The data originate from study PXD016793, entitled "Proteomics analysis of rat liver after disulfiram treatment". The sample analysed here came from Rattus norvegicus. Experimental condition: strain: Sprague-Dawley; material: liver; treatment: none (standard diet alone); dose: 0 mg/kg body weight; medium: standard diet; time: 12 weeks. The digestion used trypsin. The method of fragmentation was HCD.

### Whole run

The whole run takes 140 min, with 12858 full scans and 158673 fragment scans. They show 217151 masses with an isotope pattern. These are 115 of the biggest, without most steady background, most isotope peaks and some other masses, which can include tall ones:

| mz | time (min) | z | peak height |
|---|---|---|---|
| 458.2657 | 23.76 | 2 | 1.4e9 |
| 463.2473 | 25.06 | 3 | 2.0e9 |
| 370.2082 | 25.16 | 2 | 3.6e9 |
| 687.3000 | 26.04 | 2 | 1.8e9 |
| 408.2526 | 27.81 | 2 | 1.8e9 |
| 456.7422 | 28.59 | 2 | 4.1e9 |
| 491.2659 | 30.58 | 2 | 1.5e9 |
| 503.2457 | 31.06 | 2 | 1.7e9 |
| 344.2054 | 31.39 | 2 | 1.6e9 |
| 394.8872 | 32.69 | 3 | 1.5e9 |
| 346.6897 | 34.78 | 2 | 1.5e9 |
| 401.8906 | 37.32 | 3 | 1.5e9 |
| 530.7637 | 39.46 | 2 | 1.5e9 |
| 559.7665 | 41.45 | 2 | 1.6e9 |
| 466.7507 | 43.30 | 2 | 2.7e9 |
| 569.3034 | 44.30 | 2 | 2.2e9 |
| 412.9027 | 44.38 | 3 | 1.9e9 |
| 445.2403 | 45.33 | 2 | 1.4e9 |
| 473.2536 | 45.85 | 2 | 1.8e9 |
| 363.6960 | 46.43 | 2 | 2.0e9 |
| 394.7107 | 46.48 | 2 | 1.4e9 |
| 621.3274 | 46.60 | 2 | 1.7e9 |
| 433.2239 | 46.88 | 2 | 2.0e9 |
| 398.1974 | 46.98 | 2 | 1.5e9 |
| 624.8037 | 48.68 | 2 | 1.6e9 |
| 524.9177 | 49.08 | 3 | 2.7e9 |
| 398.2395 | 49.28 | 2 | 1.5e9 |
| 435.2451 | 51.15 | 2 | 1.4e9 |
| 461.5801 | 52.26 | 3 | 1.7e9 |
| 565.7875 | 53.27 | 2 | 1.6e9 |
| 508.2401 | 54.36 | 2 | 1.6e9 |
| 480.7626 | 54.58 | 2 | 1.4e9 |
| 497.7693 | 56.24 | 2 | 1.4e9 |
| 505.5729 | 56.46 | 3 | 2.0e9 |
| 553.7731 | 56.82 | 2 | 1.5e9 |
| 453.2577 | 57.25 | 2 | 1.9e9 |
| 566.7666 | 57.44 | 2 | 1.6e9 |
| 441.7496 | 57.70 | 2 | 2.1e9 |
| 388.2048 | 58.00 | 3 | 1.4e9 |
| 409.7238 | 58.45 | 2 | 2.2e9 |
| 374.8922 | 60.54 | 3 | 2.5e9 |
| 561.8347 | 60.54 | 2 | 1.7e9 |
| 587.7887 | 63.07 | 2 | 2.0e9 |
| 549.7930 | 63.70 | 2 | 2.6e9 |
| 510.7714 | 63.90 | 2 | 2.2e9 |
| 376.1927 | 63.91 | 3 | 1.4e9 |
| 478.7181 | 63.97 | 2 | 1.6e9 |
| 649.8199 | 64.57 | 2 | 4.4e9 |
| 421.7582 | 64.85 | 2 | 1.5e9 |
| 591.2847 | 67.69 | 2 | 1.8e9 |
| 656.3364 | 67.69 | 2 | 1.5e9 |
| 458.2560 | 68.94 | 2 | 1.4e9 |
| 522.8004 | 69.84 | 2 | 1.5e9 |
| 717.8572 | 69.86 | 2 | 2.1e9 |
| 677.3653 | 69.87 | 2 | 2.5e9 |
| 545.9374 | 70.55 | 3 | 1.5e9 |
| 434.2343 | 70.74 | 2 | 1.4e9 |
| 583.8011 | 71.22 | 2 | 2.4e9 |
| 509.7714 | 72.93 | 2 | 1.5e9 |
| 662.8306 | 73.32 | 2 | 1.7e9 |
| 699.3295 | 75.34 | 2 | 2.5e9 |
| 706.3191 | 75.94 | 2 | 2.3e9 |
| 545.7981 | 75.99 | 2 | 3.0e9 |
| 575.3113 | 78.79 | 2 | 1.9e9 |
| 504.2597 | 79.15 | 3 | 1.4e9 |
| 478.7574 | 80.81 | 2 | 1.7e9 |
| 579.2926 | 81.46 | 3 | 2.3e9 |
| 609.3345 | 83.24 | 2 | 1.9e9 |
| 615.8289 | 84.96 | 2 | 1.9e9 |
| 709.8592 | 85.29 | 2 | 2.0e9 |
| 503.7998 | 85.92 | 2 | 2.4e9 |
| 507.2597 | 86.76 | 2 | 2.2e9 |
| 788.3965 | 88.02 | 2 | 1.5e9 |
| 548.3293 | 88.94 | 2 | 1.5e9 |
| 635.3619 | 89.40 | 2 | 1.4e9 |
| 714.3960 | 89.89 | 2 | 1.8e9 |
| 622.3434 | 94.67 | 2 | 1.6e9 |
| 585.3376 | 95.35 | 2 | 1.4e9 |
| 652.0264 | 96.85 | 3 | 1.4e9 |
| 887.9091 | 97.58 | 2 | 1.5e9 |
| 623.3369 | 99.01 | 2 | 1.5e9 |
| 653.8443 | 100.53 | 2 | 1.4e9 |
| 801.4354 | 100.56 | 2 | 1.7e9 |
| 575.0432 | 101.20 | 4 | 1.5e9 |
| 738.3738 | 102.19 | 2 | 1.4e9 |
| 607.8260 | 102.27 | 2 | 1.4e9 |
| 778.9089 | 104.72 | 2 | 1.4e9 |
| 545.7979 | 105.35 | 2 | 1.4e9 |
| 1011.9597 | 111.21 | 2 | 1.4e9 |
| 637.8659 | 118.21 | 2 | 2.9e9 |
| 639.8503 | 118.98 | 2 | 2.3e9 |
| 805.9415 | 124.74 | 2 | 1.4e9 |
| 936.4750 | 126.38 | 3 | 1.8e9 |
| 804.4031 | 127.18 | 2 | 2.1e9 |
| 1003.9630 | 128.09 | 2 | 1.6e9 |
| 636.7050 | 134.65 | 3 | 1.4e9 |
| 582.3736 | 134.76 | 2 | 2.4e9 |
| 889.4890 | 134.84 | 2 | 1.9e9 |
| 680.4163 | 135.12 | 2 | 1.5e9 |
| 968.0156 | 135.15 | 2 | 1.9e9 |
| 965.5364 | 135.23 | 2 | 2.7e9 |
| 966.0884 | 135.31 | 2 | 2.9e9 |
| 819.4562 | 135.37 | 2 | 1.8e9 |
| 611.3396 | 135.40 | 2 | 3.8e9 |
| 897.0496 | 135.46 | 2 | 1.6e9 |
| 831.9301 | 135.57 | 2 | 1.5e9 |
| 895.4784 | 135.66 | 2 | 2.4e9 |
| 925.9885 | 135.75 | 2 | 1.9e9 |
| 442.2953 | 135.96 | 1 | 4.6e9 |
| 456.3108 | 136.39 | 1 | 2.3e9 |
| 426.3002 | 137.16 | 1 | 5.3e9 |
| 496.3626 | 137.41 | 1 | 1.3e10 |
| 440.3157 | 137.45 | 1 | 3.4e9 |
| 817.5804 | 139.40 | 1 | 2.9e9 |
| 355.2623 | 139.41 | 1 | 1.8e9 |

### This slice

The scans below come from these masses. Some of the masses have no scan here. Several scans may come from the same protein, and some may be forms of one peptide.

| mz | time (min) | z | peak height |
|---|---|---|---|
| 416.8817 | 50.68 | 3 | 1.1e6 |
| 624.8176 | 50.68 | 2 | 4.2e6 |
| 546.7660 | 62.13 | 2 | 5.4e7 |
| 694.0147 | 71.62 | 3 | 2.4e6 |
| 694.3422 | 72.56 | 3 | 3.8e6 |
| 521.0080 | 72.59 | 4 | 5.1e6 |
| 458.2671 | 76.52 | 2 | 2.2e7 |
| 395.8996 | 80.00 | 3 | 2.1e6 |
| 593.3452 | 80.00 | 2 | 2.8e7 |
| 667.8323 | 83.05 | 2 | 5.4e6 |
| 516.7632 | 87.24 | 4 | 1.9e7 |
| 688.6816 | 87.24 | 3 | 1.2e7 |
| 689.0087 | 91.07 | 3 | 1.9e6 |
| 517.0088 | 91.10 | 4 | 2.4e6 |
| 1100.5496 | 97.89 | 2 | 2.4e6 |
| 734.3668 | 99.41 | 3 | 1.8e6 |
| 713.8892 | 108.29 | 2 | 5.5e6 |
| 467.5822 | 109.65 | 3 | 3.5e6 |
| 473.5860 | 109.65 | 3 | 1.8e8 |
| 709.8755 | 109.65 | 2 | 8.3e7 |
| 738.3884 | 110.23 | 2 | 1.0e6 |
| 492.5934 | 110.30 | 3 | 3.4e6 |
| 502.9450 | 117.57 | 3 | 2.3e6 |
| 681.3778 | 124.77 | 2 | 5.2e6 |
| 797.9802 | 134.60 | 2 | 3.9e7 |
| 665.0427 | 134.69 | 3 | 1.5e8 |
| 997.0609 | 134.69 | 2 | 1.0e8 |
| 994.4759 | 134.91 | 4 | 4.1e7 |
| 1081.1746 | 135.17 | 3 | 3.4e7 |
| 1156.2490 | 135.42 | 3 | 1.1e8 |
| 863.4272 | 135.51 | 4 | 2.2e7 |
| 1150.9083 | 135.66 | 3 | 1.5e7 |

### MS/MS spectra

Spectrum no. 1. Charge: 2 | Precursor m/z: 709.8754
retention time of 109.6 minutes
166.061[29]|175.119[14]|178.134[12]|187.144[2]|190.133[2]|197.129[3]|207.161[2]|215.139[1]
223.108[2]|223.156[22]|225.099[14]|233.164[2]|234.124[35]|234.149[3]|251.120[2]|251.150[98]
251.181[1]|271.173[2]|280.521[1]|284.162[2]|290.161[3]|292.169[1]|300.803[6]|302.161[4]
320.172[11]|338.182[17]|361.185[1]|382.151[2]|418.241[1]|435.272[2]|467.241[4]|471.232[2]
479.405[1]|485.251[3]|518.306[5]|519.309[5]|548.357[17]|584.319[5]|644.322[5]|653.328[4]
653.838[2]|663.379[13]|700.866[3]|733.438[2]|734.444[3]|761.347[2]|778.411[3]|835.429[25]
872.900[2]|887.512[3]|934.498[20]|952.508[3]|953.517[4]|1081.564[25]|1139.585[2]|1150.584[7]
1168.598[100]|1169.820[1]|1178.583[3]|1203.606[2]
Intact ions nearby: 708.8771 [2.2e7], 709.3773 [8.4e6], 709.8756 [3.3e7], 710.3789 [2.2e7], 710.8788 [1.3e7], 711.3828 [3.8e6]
Explained peaks:
y1: 175.12
a2: 223.16
int HS: 225.10
b2: 251.15
y2-17: 271.17
b3-18: 320.17
b3: 338.18
y3-17: 418.24
y3: 435.27
b4-18: 467.24
int HSFV: 471.23
b4: 485.25
y4: 548.36
b5: 584.32
y11-18^2+: 644.32
y11^2+: 653.33
y5: 663.38
precursor-18^2+: 700.87
y6: 778.41
y7: 835.43
y8: 934.50
y9: 1081.56
y10-18: 1150.58
y10: 1168.60
Potential peptides:
1. LHSFVGDDIFLR [very high]

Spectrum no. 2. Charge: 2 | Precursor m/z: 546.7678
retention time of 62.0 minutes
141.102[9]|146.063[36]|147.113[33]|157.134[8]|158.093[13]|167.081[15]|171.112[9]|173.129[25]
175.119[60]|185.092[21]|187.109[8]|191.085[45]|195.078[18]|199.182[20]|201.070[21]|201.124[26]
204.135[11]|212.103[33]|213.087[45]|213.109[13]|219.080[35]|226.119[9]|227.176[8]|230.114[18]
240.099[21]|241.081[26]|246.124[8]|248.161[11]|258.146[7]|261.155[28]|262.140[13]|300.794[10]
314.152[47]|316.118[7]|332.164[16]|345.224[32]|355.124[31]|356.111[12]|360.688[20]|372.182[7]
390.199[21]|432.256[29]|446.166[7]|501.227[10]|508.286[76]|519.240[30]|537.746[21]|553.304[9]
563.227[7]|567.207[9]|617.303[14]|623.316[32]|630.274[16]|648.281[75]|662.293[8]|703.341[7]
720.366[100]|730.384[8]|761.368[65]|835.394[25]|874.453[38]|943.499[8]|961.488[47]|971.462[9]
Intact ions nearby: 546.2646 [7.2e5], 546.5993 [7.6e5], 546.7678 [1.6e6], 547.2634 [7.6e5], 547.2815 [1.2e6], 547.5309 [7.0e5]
Explained peaks:
y1: 147.11
y2-17: 187.11
a2: 191.09
b2-18: 201.07
y2: 204.14
b2: 219.08
y3: 261.16
b3-18: 314.15
b3: 332.16
y4-18: 372.18
y4: 390.20
y5-18: 501.23
y5: 519.24
y6-18: 630.27
y6: 648.28
b6: 703.34
y7: 761.37
y8: 874.45
y9: 961.49
Potential peptides:
1. MSLIEEEGGK [very high]

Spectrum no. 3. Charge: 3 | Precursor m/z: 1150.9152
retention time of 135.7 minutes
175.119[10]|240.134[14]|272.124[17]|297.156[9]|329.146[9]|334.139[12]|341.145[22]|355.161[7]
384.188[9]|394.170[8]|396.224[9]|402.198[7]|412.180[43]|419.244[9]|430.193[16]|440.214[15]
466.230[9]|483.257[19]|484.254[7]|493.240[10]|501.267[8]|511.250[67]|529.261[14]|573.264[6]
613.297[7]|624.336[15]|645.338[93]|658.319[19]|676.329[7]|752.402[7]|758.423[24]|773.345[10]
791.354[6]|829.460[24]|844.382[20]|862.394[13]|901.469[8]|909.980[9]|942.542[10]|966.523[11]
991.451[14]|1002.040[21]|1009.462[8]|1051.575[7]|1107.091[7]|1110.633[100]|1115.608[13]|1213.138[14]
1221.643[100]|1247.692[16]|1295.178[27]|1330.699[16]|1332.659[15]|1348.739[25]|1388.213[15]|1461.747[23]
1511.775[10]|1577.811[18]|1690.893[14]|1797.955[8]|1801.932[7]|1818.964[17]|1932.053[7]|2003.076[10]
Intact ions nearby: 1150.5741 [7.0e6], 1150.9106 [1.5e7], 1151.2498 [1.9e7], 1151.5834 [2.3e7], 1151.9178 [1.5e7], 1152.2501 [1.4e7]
Explained peaks:
y1: 175.12
b3: 272.12
b4: 329.15
int FDA: 334.14
int PDQ: 341.15
a5: 402.20
b5-18: 412.18
y3: 419.24
b5: 430.19
int PDQV: 440.21
a6: 501.27
b6-18: 511.25
b6: 529.26
int PDQVAI: 624.34
y5: 645.34
b7-18: 658.32
b7: 676.33
y6: 758.42
b8-18: 773.35
b8: 791.35
y7: 829.46
b9-18: 844.38
b9: 862.39
y16-17^2+: 901.47
y16^2+: 909.98
y8: 942.54
y17^2+: 966.52
b10-18: 991.45
y18^2+: 1002.04
b10: 1009.46
y19^2+: 1051.58
y20-17^2+: 1107.09
y10: 1110.63
y20^2+: 1115.61
y22-17^2+: 1213.14
y22^2+: 1221.64
y11: 1247.69
y23^2+: 1295.18
y24^2+: 1330.70
y12: 1348.74
y25^2+: 1388.21
y26^2+: 1461.75
y14: 1577.81
y15: 1690.89
y16-17: 1801.93
y16: 1818.96
y17: 1932.05
y18: 2003.08
Potential peptides:
1. DGVGTVFDAFPDQVAIQLNDTHPALAIPELMR [very high]

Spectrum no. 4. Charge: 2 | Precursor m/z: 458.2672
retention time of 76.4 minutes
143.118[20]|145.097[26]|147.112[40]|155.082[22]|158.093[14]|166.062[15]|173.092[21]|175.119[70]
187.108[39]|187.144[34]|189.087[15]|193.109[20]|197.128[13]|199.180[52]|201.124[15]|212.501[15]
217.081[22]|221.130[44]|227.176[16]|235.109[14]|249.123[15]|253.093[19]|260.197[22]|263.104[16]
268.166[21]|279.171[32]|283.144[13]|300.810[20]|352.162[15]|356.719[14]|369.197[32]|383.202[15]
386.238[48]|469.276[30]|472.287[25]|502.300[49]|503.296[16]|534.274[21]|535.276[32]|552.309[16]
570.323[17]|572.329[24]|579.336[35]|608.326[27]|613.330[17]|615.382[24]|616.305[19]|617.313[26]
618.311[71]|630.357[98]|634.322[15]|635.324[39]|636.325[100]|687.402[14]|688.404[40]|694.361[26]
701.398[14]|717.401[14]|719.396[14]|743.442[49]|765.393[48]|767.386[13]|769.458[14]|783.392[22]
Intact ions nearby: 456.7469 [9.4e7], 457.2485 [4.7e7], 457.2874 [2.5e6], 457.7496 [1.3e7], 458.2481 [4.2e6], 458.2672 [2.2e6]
Explained peaks:
a2: 145.10
b2-18: 155.08
y1-17: 158.09
b2: 173.09
y1: 175.12
b3-18: 268.17
y4: 502.30
y5-17: 613.33
y5: 630.36
y6: 743.44
Potential peptides:
1. ATIQDVLR [low]
2. ATLQDVIR [low]
The I/L forms fit the peaks equally well.

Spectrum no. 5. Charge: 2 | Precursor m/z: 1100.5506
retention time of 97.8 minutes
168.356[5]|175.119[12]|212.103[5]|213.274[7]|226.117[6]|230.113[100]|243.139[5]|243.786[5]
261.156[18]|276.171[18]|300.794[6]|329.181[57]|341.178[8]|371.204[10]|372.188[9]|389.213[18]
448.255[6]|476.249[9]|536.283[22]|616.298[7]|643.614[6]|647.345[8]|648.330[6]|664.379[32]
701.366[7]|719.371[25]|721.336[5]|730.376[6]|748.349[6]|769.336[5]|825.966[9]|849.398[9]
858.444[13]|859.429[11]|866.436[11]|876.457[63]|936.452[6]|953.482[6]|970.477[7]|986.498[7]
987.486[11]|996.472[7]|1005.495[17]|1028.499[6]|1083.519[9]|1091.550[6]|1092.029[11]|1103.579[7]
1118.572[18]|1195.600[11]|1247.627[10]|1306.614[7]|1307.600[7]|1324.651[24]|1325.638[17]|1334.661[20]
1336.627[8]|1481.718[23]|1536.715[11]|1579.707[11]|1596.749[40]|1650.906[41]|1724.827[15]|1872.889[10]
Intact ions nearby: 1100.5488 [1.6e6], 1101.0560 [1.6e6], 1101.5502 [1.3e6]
Explained peaks:
b2-18: 212.10
b2: 230.11
y2: 261.16
int FK: 276.17
b3: 329.18
y3-18: 371.20
y3-17: 372.19
y3: 389.21
a4: 448.26
b4: 476.25
y4: 536.28
y5-17: 647.35
y5: 664.38
b6-18: 701.37
b6: 719.37
b7-17: 849.40
y7-18: 858.44
y7-17: 859.43
b7: 866.44
y7: 876.46
y15^2+: 936.45
b8: 953.48
b16^2+: 970.48
y8-18: 987.49
y8: 1005.50
precursor-18^2+: 1091.55
precursor-17^2+: 1092.03
y9: 1118.57
b10: 1195.60
y10: 1247.63
b11-18: 1306.61
b11-17: 1307.60
b11: 1324.65
y11: 1334.66
y12: 1481.72
b13: 1536.72
y13-17: 1579.71
y13: 1596.75
y14: 1724.83
Potential peptides:
1. TQVFKDFSELEPDKFQNK [very high]

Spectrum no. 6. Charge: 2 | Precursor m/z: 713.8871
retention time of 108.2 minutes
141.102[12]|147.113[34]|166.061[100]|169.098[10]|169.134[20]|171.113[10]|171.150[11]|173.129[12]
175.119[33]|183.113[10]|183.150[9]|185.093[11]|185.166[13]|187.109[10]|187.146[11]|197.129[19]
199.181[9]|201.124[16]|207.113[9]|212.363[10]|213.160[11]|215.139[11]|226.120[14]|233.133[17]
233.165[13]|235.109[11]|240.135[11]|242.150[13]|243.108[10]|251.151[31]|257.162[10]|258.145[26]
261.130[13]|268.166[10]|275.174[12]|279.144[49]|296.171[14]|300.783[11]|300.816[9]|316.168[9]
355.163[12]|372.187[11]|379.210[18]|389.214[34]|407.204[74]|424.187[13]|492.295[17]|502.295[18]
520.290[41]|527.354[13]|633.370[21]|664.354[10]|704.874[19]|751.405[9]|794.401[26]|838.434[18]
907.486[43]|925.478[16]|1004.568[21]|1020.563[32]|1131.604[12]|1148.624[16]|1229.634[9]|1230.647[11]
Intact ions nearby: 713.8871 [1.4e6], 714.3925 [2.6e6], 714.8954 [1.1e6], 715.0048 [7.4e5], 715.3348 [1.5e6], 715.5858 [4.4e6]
Explained peaks:
y1: 147.11
b1: 166.06
int LQ: 242.15
int NQ: 243.11
a2: 251.15
y2-18: 257.16
y2-17: 258.15
b2-18: 261.13
y2: 275.17
b2: 279.14
y5^2+: 316.17
y3-17: 372.19
a3: 379.21
y3: 389.21
b3: 407.20
a4: 492.30
y4: 502.30
b4: 520.29
b5: 633.37
precursor-18^2+: 704.87
y6: 794.40
y7: 907.49
b7: 925.48
y8: 1020.56
y9-17: 1131.60
y9: 1148.62
Potential peptides:
1. (+27.99)-HLQIIYEINQK [high]

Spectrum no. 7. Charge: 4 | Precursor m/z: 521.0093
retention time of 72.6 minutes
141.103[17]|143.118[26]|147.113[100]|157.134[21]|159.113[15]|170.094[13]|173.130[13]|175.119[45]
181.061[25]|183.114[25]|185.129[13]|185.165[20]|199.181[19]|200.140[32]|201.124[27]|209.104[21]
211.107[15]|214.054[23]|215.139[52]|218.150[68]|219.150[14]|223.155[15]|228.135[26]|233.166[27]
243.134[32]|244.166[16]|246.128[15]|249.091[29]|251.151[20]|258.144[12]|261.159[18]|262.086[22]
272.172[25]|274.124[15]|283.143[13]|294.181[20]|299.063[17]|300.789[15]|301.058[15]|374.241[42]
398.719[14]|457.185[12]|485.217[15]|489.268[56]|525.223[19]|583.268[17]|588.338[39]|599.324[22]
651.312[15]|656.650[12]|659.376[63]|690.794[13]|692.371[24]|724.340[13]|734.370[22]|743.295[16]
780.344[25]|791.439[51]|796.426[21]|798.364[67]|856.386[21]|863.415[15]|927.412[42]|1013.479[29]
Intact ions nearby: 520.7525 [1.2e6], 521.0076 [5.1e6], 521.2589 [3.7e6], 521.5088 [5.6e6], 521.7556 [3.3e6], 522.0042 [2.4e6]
Explained peaks:
y1: 147.11
y3^2+: 159.11
a2: 200.14
y2-17: 201.12
b2-17: 211.11
y2: 218.15
b2: 228.14
y4: 374.24
y8^2+: 398.72
y5: 489.27
b5: 583.27
y6: 588.34
y18^3+: 656.65
y7: 659.38
y8: 796.43
b7: 856.39
y10: 1013.48
Potential peptides:
1. INM(+15.99)AHLC(+57.02)IVGC(+57.02)HAVN(+0.98)GVAK [high]

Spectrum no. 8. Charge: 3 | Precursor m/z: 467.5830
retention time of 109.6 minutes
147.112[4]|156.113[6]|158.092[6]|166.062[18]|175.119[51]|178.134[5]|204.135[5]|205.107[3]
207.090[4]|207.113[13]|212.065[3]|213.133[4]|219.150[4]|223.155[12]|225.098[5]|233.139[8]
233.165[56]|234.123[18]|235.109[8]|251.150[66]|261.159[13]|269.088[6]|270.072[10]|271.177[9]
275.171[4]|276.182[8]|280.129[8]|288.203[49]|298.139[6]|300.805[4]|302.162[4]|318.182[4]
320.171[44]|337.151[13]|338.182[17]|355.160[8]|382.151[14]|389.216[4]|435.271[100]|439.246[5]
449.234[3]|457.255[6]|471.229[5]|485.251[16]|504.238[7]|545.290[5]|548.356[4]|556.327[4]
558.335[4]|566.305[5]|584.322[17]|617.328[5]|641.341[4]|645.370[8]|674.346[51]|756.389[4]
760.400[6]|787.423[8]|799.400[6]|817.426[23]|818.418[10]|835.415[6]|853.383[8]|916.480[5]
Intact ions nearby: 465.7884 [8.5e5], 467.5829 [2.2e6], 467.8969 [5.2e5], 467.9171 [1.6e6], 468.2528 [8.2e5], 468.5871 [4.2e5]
Against scan 1, this peptide measures about 18.01 Da lighter. The peaks in common include scan 1's b2, b3, b4, b5, y1, y3 and y4. Moved by the same mass: scan 1's y5 to 645.37, y6 to 760.40, y7 to 817.43, y8 to 916.48.
Explained peaks:
y1-17: 158.09
y1: 175.12
int SF-28: 207.11
a2: 223.16
int HS: 225.10
b2-18: 233.14
int IF-28: 233.17
b4-18^2+: 234.12
int SF: 235.11
b2: 251.15
int IF: 261.16
int GDD(-18.01): 270.07
y2-17: 271.18
y2: 288.20
b3-18: 320.17
b3: 338.18
y3: 435.27
a4: 457.26
b4: 485.25
y4: 548.36
a5: 556.33
b5-18: 566.31
b5: 584.32
b6: 641.34
y5: 645.37
y6: 760.40
y7-18: 799.40
y7: 817.43
b8: 853.38
y8: 916.48
Potential peptides:
1. LHSFVGDD(-18.01)IFLR [moderate]
2. LHSFVGD(-18.01)DIFLR [very low]
The fragments leave the site open.

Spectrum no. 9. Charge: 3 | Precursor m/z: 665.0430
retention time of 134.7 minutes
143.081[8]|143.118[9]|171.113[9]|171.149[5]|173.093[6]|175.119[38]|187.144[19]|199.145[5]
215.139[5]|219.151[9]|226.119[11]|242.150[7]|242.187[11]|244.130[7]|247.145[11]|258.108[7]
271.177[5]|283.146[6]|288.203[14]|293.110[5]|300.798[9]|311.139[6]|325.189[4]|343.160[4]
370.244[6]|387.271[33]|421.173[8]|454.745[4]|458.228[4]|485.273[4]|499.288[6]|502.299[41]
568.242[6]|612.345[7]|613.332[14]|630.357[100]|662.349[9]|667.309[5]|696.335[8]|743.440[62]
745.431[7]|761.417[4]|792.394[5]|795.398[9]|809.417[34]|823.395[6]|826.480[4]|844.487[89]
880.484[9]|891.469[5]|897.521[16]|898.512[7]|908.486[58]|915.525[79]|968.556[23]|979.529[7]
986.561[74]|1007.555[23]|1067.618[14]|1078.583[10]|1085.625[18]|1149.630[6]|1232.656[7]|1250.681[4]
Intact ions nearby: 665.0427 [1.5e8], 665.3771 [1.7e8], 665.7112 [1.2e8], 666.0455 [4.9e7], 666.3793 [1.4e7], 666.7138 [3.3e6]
Explained peaks:
int AA: 143.08
int VA-28: 143.12
int VA: 171.11
int VV-28: 171.15
int AT: 173.09
y1: 175.12
int TL-28: 187.14
int VV: 199.15
int TL: 215.14
int FV-28: 219.15
int AAT-18: 226.12
int LQ: 242.15
b2: 242.19
int AAT: 244.13
int FV: 247.15
int QE: 258.11
y2-17: 271.18
int YF-28: 283.15
y2: 288.20
int EY: 293.11
int YF: 311.14
int QDV: 343.16
b3: 370.24
y3: 387.27
int QEY: 421.17
b7^2+: 454.75
y4-17: 485.27
b4: 499.29
y4: 502.30
int QEYF: 568.24
y5-18: 612.35
y5-17: 613.33
y5: 630.36
b5: 662.35
y6: 743.44
b6-17: 792.39
b6: 809.42
y7-18: 826.48
y7: 844.49
b7-17: 891.47
y8-18: 897.52
b7: 908.49
y8: 915.53
y9-18: 968.56
y9: 986.56
b8: 1007.56
y10-18: 1067.62
b9: 1078.58
y10: 1085.63
b10: 1149.63
b11-18: 1232.66
b11: 1250.68
Potential peptides:
1. LKQEYFVVAATLQDVIR [very high]

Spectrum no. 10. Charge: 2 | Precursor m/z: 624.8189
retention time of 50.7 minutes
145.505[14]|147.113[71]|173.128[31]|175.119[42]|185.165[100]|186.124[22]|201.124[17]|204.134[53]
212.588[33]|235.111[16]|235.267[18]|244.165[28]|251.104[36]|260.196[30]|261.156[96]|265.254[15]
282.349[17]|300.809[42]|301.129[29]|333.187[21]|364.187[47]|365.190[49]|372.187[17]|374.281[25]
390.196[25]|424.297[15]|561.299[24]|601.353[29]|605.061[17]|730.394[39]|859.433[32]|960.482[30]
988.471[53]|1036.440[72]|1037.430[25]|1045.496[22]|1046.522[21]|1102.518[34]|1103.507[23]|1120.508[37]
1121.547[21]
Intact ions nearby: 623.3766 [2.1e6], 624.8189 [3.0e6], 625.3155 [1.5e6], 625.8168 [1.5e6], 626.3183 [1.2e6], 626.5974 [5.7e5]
Against scan 2, the neutral mass is about 156.10 Da heavier. Recurring here: scan 2's y1, y2, y3 and y4. Moved by the same mass: that scan's b6 to 859.43 (b7 here).
Explained peaks:
y1: 147.11
y2-18: 186.12
y2: 204.13
y3: 261.16
y4-18: 372.19
y4: 390.20
b5: 601.35
b6: 730.39
b7: 859.43
a8: 960.48
b8: 988.47
b9: 1045.50
b10: 1102.52
Potential peptides:
1. RMSLIEEEGGK [very high]

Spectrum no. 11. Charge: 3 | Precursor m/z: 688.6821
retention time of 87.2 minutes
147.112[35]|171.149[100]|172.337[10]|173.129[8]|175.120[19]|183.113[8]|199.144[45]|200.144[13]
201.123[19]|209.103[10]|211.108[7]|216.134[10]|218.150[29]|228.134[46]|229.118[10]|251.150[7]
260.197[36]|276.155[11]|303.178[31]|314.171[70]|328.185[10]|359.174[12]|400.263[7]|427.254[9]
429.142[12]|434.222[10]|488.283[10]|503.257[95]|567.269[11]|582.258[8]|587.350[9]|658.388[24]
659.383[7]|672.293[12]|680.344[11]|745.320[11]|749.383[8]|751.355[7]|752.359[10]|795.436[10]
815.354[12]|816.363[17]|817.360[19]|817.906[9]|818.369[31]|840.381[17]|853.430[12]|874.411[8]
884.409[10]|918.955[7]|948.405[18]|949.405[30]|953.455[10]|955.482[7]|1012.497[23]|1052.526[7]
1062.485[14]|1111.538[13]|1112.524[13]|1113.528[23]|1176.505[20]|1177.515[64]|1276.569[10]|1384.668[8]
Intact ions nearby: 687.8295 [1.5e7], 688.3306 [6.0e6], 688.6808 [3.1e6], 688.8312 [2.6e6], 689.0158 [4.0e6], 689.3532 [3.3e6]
Compared with scan 7, the neutral mass is about 16.98 Da lighter. Shared peaks include that scan's b2, y1 and y2.
Explained peaks:
y1: 147.11
y2-17: 201.12
b2-17: 211.11
y2: 218.15
b2: 228.13
b3: 359.17
y5: 488.28
b5: 567.27
y6: 587.35
y7: 658.39
b6: 680.34
y14^2+: 749.38
y8: 795.44
y15^2+: 817.91
b7: 840.38
y16^2+: 853.43
b16^2+: 874.41
y17^2+: 918.96
b8: 953.46
y9: 955.48
y10: 1012.50
b9: 1052.53
y13: 1384.67
Potential peptides:
1. INMAHLC(+57.02)IVGC(+57.02)HAVNGVAK [very high]

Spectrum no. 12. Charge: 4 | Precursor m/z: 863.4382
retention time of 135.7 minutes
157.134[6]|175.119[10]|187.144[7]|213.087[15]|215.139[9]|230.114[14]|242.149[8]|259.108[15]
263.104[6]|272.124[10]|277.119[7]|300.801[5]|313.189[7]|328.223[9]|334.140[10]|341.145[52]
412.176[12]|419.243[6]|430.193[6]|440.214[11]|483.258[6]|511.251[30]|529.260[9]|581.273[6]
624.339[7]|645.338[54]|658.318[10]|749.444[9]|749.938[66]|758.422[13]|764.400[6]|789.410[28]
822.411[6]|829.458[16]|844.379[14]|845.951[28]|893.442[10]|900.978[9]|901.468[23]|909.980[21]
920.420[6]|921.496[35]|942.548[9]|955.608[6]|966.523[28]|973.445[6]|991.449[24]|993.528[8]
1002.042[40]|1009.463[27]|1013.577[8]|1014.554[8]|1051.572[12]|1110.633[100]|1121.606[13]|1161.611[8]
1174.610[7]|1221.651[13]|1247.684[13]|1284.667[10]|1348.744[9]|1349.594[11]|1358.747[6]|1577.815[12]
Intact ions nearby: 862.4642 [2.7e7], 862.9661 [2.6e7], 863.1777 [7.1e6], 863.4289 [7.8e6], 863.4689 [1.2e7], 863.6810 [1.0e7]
Same neutral mass as scan 3, in a different charge state and at about the same time. Recurring here: that scan's y11, y12, y14, y16^2+, y17^2+, y18^2+, y19^2+ and y22^2+.
Explained peaks:
y1: 175.12
int PD: 213.09
int IQ: 242.15
int FD: 263.10
b3: 272.12
int AIQ: 313.19
int FDA: 334.14
int PDQ: 341.15
y3: 419.24
b5: 430.19
int PDQV: 440.21
b6-18: 511.25
b6: 529.26
int PDQVAI: 624.34
y5: 645.34
b7-18: 658.32
y6: 758.42
y14^2+: 789.41
y7: 829.46
b9-18: 844.38
y15^2+: 845.95
y16-18^2+: 900.98
y16-17^2+: 901.47
y16^2+: 909.98
y8: 942.55
y17^2+: 966.52
b10-18: 991.45
y18-17^2+: 993.53
y18^2+: 1002.04
b10: 1009.46
y9: 1013.58
y19^2+: 1051.57
y10: 1110.63
y22^2+: 1221.65
y11: 1247.68
y12: 1348.74
b13: 1349.59
y14: 1577.82
Potential peptides:
1. DGVGTVFDAFPDQVAIQLNDTHPALAIPELMR [very high]

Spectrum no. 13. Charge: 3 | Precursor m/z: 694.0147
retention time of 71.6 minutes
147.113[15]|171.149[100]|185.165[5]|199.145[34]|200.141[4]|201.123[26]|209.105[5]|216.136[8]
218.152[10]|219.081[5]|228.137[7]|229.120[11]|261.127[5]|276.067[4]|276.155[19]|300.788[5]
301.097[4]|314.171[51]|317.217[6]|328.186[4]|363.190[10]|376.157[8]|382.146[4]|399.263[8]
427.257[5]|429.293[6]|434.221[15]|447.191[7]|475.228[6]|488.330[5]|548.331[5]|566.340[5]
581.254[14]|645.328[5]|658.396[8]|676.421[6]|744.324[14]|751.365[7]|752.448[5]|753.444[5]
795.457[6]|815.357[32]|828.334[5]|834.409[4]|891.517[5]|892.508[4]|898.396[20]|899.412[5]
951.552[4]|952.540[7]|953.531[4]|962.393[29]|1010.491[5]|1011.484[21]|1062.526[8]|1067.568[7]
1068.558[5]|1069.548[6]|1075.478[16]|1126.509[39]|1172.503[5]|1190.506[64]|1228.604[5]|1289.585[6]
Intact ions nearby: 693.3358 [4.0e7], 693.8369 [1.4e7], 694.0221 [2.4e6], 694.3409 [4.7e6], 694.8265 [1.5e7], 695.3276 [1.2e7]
Against scan 7, the neutral mass is about 0.99 Da lighter. Shared peaks include scan 7's b2, y1 and y2. Moved by the same mass: that scan's y7 to 658.40, y8 to 795.46.
Explained peaks:
y1: 147.11
a2: 200.14
y2-17: 201.12
y2: 218.15
b2: 228.14
y3: 317.22
y7: 658.40
y8: 795.46
b9: 1068.56
Potential peptides:
1. INM(+15.99)AHLC(+57.02)IVGC(+57.02)HAVNGVAK [high]

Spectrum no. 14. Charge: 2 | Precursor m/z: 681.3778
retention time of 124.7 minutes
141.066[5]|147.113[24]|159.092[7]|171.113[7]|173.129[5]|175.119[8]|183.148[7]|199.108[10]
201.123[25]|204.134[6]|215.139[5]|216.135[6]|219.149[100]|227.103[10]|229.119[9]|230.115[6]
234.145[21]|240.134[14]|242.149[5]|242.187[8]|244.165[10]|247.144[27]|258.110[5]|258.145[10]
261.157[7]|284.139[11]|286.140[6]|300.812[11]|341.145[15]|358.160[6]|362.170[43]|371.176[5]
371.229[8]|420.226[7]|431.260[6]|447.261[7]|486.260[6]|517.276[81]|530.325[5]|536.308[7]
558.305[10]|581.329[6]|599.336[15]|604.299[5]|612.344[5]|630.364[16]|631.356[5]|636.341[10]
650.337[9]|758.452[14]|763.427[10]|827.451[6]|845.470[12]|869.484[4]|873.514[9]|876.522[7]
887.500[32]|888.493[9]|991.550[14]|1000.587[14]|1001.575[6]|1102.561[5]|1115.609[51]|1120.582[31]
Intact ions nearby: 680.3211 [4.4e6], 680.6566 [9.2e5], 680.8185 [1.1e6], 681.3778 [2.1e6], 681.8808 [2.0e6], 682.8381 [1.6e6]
Explained peaks:
y1: 147.11
immonium W: 159.09
int DI-28: 201.12
y2-18: 216.14
a2: 219.15
int DI: 229.12
y2: 234.15
int EK-18: 240.13
int KL: 242.19
b2: 247.14
int EK: 258.15
int PW: 284.14
int DIE: 358.16
b3: 362.17
int IEK: 371.23
y3: 420.23
y4: 517.28
y9^2+: 558.31
y10-17^2+: 599.34
b5: 604.30
y5-18: 612.34
y5: 630.36
y6: 758.45
b7: 845.47
y7-18: 869.48
y7: 887.50
y8: 1000.59
y9: 1115.61
Potential peptides:
1. FVDIEKLPWSK [very high]

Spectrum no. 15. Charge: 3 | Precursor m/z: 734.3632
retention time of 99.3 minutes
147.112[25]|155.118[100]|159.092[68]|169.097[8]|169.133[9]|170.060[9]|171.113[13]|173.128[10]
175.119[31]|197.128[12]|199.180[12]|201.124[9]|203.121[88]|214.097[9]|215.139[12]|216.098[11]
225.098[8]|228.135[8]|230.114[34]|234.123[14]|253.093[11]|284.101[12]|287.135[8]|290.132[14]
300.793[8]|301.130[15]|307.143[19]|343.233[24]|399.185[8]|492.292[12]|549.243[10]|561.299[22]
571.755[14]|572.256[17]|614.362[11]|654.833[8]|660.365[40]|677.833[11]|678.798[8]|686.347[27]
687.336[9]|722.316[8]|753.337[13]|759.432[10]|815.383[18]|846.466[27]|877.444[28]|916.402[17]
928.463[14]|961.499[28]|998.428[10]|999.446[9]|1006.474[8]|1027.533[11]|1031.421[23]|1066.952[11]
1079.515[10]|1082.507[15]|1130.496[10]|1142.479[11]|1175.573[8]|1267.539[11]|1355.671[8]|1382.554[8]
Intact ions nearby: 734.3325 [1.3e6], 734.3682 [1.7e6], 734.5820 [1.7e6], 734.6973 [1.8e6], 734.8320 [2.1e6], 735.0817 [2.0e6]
Explained peaks:
y1: 147.11
b2: 230.11
y7: 877.44
y8: 1006.47
b9: 1082.51
Potential peptides:
1. TQVFKDFSELEPDKFQN(+0.98)K [low]
2. TQVFKDFSELEPDKFQ(+0.98)NK [very low]
The fragments leave the site open.

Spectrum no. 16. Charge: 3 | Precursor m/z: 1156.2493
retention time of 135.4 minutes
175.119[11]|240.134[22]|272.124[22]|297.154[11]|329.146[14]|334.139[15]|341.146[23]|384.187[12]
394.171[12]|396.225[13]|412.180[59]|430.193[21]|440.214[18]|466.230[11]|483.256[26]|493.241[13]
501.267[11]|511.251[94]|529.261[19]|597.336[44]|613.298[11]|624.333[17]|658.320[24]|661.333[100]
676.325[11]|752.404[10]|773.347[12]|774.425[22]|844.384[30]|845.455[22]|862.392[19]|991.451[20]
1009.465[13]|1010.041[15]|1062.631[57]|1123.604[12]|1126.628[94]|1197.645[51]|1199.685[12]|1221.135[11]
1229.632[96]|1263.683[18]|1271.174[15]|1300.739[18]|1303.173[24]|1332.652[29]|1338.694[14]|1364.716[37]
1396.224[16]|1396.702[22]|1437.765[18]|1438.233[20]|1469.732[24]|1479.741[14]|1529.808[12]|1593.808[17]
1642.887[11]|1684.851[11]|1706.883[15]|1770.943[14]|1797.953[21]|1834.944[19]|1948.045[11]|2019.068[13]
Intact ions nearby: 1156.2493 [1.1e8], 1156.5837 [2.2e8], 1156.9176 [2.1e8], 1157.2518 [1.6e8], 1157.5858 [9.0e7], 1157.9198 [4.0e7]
Relative to scan 3, this peptide measures about 16.00 Da heavier. The peaks in common include scan 3's b3, b4, b5, b6, b7, b9, b10 and y1. Shifted by that mass: that scan's y5 to 661.33, y6 to 774.43, y7 to 845.46, y10 to 1126.63, y11 to 1263.68.
Explained peaks:
y1: 175.12
b3: 272.12
b4: 329.15
int FDA: 334.14
int PDQ: 341.15
b5-18: 412.18
b5: 430.19
int PDQV: 440.21
a6: 501.27
b6-18: 511.25
b6: 529.26
y5-64: 597.34
int PDQVAI: 624.33
b7-18: 658.32
y5: 661.33
b7: 676.33
b8-18: 773.35
y6: 774.43
b9-18: 844.38
y7: 845.46
b9: 862.39
b10-18: 991.45
b10: 1009.47
y18^2+: 1010.04
y10-64: 1062.63
y20^2+: 1123.60
y10: 1126.63
y22-64^2+: 1197.65
y11-64: 1199.69
y22-17^2+: 1221.14
y22^2+: 1229.63
y11: 1263.68
y23-64^2+: 1271.17
y12-64: 1300.74
y23^2+: 1303.17
y24^2+: 1338.69
y12: 1364.72
y25^2+: 1396.22
y26^2+: 1469.73
y13: 1479.74
y14-64: 1529.81
y14: 1593.81
y15-64: 1642.89
y15: 1706.88
y16-64: 1770.94
y16: 1834.94
y17: 1948.05
y18: 2019.07
Potential peptides:
1. DGVGTVFDAFPDQVAIQLNDTHPALAIPELM(+15.99)R [very high]

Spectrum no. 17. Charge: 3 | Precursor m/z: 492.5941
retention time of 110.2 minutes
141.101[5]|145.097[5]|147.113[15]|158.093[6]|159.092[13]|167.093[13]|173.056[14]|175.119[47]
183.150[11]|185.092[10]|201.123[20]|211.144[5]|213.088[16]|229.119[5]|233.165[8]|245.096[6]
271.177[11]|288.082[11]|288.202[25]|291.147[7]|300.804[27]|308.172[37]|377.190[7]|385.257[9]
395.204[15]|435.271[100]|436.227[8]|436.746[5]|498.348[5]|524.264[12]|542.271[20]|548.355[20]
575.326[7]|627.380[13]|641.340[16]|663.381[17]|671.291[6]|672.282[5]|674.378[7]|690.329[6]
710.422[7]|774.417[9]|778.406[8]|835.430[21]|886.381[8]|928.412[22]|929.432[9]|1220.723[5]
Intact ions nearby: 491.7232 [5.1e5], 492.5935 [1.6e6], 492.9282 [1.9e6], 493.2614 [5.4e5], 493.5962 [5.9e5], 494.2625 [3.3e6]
Explained peaks:
y1-17: 158.09
int GD: 173.06
y1: 175.12
int DI-28: 201.12
int DI: 229.12
y2-17: 271.18
int GDD: 288.08
y2: 288.20
b2: 308.17
b3-18: 377.19
b3: 395.20
y3: 435.27
b4-18: 524.26
b4: 542.27
y4: 548.36
b5: 641.34
y5: 663.38
y6: 778.41
y7: 835.43
b8: 928.41
Potential peptides:
1. (+57.02)-LHSFVGDDIFLR [low]
2. LH(+57.02)SFVGDDIFLR [very low]
The fragments leave the site open.

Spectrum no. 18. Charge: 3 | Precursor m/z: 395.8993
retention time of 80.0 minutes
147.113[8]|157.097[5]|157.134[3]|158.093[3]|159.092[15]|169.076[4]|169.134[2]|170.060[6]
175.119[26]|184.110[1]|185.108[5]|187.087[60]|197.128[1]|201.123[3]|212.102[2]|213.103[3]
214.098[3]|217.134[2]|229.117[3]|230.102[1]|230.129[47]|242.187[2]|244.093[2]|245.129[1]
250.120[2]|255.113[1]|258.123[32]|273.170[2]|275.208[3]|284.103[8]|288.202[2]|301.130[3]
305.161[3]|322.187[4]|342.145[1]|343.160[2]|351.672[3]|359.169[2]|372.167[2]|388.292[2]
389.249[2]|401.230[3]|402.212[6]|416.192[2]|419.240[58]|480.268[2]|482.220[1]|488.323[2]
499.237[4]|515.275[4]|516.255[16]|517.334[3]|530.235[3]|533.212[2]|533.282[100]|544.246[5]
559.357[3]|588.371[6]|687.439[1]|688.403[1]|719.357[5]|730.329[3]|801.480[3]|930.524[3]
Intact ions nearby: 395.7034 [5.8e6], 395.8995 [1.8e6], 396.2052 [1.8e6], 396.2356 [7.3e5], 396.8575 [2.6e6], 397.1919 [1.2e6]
Explained peaks:
y1: 147.11
b2: 157.10
y2: 275.21
y3: 388.29
b5-17: 482.22
y4: 517.33
y5: 588.37
y6: 687.44
y7: 801.48
y8: 930.52
Potential peptides:
1. VGVENVAELKK [high]

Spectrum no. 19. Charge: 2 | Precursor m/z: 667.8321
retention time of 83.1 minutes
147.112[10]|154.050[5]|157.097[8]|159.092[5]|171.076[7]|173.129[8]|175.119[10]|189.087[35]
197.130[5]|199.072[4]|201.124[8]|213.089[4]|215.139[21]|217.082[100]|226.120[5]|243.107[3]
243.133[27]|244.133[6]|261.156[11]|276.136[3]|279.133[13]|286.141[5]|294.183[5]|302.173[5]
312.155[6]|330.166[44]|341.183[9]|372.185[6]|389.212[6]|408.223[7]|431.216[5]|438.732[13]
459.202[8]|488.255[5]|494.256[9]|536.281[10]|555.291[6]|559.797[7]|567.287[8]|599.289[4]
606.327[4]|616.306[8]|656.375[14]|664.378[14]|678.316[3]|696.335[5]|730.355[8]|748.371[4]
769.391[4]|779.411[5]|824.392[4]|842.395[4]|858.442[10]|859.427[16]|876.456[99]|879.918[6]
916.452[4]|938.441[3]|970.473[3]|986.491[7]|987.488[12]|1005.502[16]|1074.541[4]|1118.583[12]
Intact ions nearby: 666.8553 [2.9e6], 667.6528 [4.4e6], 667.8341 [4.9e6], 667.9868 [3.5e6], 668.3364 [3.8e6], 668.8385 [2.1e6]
Compared with scan 5, this peptide measures about 865.44 Da lighter. Recurring here: that scan's y2, y3, y4, y5, y7, y8 and y9. Shifted by that mass: that scan's b10 to 330.17 (b3 here).
Explained peaks:
y1: 147.11
a2: 189.09
b2-18: 199.07
int PD: 213.09
int EL-28: 215.14
b2: 217.08
int QN: 243.11
int EL: 243.13
y2-17: 244.13
y2: 261.16
int FQ: 276.14
a3: 302.17
b3-18: 312.16
b3: 330.17
int PDK: 341.18
y3-17: 372.19
y3: 389.21
y7^2+: 438.73
y4: 536.28
y9^2+: 559.80
int PDKFQ: 616.31
y5: 664.38
int PDKFQN: 730.36
y6: 779.41
y7-18: 858.44
y7-17: 859.43
y7: 876.46
y8-18: 987.49
y8: 1005.50
y9: 1118.58
Potential peptides:
1. SELEPDKFQNK [very high]

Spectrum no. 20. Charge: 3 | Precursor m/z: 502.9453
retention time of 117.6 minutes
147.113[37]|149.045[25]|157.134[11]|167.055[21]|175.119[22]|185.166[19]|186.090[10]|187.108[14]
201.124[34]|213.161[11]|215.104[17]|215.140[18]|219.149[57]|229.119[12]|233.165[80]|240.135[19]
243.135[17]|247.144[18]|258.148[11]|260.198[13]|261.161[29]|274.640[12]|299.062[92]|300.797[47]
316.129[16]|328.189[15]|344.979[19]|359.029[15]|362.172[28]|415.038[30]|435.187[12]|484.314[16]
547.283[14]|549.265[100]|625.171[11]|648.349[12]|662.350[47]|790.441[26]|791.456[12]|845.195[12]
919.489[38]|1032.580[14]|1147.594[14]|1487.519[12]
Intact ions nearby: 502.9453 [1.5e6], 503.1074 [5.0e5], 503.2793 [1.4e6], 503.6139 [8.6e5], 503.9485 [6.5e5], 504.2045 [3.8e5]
Against scan 14, the neutral mass is about 145.07 Da heavier. Recurring here: scan 14's y1. Moved by the same mass: scan 14's y4 to 662.35 (y5 here), y7 to 1032.58 (y8 here).
Explained peaks:
y1: 147.11
a2: 233.17
b2: 261.16
int VDI: 328.19
int FVD: 362.17
y3-17: 435.19
int IEKL: 484.31
y4: 549.27
y5: 662.35
y6: 790.44
y7: 919.49
y8: 1032.58
y9: 1147.59
Potential peptides:
1. IFVDIEKLPW(+31.99)SK [high]

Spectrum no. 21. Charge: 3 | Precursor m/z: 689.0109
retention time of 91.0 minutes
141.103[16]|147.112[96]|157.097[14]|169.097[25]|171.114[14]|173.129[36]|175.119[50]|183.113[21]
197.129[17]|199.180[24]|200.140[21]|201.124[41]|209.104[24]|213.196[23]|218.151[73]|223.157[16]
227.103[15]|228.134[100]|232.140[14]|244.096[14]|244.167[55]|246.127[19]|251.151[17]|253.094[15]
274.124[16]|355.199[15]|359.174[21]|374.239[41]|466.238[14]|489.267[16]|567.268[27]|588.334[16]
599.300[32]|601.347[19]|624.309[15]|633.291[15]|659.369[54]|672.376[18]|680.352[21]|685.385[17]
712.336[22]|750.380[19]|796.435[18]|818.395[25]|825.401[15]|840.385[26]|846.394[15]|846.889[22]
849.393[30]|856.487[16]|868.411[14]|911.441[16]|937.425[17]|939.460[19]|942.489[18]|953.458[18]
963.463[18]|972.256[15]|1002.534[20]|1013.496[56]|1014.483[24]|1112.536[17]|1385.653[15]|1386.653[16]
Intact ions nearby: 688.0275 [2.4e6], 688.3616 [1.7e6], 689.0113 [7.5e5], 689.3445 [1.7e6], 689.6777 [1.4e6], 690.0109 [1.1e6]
Compared with scan 11, the neutral mass is about 0.99 Da heavier. The peaks in common include scan 11's b2, b3, b5, b6, b7, b8, y1 and y2. Shifted by that mass: scan 11's y5 to 489.27, y6 to 588.33, y7 to 659.37, y8 to 796.44, y13 to 1385.65.
Explained peaks:
y1: 147.11
int VG: 157.10
int AV: 171.11
a2: 200.14
y2-17: 201.12
int AH: 209.10
y2: 218.15
int HL-28: 223.16
b2: 228.13
int LC(+57.02)-28: 246.13
int HL: 251.15
int LC(+57.02): 274.12
b3: 359.17
y4: 374.24
y5: 489.27
b5: 567.27
y6: 588.33
y7: 659.37
b6: 680.35
y8: 796.44
y15^2+: 818.40
b7: 840.39
b15^2+: 846.39
b15^2+ isotope: 846.89
b8: 953.46
y11: 1112.54
y13: 1385.65
y13 isotope: 1386.65
Potential peptides:
1. INMAHLC(+57.02)IVGC(+57.02)HAVN(+0.98)GVAK [very high]

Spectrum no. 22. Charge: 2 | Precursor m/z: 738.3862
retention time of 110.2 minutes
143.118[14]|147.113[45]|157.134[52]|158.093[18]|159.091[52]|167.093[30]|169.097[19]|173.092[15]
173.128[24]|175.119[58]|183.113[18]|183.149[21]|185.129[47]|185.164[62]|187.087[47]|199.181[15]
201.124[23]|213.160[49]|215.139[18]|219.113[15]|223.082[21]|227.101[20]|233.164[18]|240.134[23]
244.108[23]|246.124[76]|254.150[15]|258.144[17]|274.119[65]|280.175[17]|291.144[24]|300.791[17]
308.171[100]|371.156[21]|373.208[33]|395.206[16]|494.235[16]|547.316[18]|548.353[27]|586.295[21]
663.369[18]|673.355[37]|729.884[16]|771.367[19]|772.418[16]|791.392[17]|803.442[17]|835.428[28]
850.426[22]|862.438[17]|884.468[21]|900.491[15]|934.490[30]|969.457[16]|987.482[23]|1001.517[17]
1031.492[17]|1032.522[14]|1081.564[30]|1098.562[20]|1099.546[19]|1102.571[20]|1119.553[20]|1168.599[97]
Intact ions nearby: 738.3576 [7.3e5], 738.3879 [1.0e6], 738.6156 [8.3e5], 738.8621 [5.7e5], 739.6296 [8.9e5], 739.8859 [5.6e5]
Against scan 1, the neutral mass is about 57.02 Da heavier. The peaks in common include that scan's y1, y4, y5, y7, y8, y9 and y10. Moved by the same mass: that scan's b2 to 308.17, b3 to 395.21.
Explained peaks:
y1-17: 158.09
y1: 175.12
a2: 280.18
b2: 308.17
b3: 395.21
y4: 548.35
y5: 663.37
precursor-17^2+: 729.88
y7: 835.43
y8: 934.49
y9: 1081.56
y10: 1168.60
Potential peptides:
1. LH(+57.02)SFVGDDIFLR [moderate]

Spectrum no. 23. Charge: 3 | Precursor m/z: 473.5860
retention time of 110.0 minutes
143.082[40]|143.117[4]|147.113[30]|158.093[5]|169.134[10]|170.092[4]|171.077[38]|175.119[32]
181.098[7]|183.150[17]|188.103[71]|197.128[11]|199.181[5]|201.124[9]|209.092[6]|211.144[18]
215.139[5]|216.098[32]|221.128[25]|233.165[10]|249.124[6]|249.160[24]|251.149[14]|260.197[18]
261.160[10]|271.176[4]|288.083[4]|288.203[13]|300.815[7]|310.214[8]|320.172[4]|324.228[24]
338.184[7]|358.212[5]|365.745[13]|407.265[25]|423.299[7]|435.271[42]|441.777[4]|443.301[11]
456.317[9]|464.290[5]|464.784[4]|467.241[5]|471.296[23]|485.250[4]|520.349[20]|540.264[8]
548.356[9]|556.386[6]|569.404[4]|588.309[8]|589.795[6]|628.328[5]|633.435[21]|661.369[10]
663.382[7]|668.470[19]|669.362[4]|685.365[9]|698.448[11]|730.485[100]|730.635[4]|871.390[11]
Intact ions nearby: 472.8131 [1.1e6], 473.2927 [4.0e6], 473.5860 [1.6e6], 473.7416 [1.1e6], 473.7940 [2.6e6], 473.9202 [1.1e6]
The same neutral mass as scan 1, at another charge and at about the same time. Shared peaks include scan 1's b2, b3, b4, y1, y3, y4 and y5.
Explained peaks:
y1-17: 158.09
y1: 175.12
b2: 251.15
y2-17: 271.18
y2: 288.20
b3-18: 320.17
b3: 338.18
y3: 435.27
b4-18: 467.24
b4: 485.25
y4: 548.36
y5: 663.38
b8: 871.39
Potential peptides:
1. LHSFVGDDIFLR [very high]
Likely co-fragmented peptide: NTPLLFLK [z=2] - y1 147.11, b2 216.10, y2 260.20, y3 407.27, y4 520.35, y5 633.44, y6 730.49

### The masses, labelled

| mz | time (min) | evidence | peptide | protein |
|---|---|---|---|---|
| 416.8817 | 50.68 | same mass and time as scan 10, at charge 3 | RMSLIEEEGGK | Pygl |
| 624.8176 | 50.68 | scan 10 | RMSLIEEEGGK | Pygl |
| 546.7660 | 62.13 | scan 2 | MSLIEEEGGK | Pygl |
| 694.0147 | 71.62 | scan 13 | INM(+15.99)AHLC(+57.02)IVGC(+57.02)HAVNGVAK | Pygl |
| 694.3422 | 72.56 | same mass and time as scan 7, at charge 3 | INM(+15.99)AHLC(+57.02)IVGC(+57.02)HAVN(+0.98)GVAK | Pygl |
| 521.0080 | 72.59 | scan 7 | INM(+15.99)AHLC(+57.02)IVGC(+57.02)HAVN(+0.98)GVAK | Pygl |
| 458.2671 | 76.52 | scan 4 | ATIQDVLR (only a guess) | Pygl (or a close relative), if the peptide is right |
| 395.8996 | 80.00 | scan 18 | VGVENVAELKK | Pygl |
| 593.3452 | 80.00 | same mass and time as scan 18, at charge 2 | VGVENVAELKK | Pygl |
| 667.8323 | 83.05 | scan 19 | SELEPDKFQNK | Pygl |
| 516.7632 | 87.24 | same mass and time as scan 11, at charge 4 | INMAHLC(+57.02)IVGC(+57.02)HAVNGVAK | Pygl |
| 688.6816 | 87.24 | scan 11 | INMAHLC(+57.02)IVGC(+57.02)HAVNGVAK | Pygl |
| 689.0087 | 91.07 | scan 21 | INMAHLC(+57.02)IVGC(+57.02)HAVN(+0.98)GVAK | Pygl |
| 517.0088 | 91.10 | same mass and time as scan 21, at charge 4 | INMAHLC(+57.02)IVGC(+57.02)HAVN(+0.98)GVAK | Pygl |
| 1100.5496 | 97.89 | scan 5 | TQVFKDFSELEPDKFQNK | Pygl |
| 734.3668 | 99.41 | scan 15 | TQVFKDFSELEPDKFQN(+0.98)K (only a guess) | Pygl, if the peptide is right |
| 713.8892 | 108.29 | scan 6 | (+27.99)-HLQIIYEINQK | Pygl |
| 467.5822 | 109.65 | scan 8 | LHSFVGDD(-18.01)IFLR (site uncertain) | Pygl |
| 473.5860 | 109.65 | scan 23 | LHSFVGDDIFLR | Pygl |
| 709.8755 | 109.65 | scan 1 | LHSFVGDDIFLR | Pygl |
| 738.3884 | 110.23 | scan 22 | LH(+57.02)SFVGDDIFLR (uncertain) | Pygl, if the peptide is right |
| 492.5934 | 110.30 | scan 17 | (+57.02)-LHSFVGDDIFLR (only a guess) | Pygl, if the peptide is right |
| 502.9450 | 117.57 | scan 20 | IFVDIEKLPW(+31.99)SK | Pygl |
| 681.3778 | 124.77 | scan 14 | FVDIEKLPWSK | Pygl |
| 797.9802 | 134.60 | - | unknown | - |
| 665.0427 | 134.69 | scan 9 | LKQEYFVVAATLQDVIR | Pygl |
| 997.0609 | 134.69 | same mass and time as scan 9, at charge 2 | LKQEYFVVAATLQDVIR | Pygl |
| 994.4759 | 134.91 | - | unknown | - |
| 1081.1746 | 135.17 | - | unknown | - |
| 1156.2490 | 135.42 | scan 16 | DGVGTVFDAFPDQVAIQLNDTHPALAIPELM(+15.99)R | Pygl |
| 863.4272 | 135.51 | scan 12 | DGVGTVFDAFPDQVAIQLNDTHPALAIPELMR | Pygl |
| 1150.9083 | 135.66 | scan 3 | DGVGTVFDAFPDQVAIQLNDTHPALAIPELMR | Pygl |

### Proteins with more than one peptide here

- Scans 1, 2, 3, 5, 6, 7, 8, 9, 10, 11, 12, 13, 14, 16, 18, 19, 20, 21 and 23: 12 peptides of Glycogen phosphorylase, liver form (Pygl, P09811). These scans cover residues 20-30, 294-310, 321-364, 400-410, 428-438, 440-458, 466-483 and 522-533 of its 850 residues. Scans 4, 15, 17 and 22 may belong here too.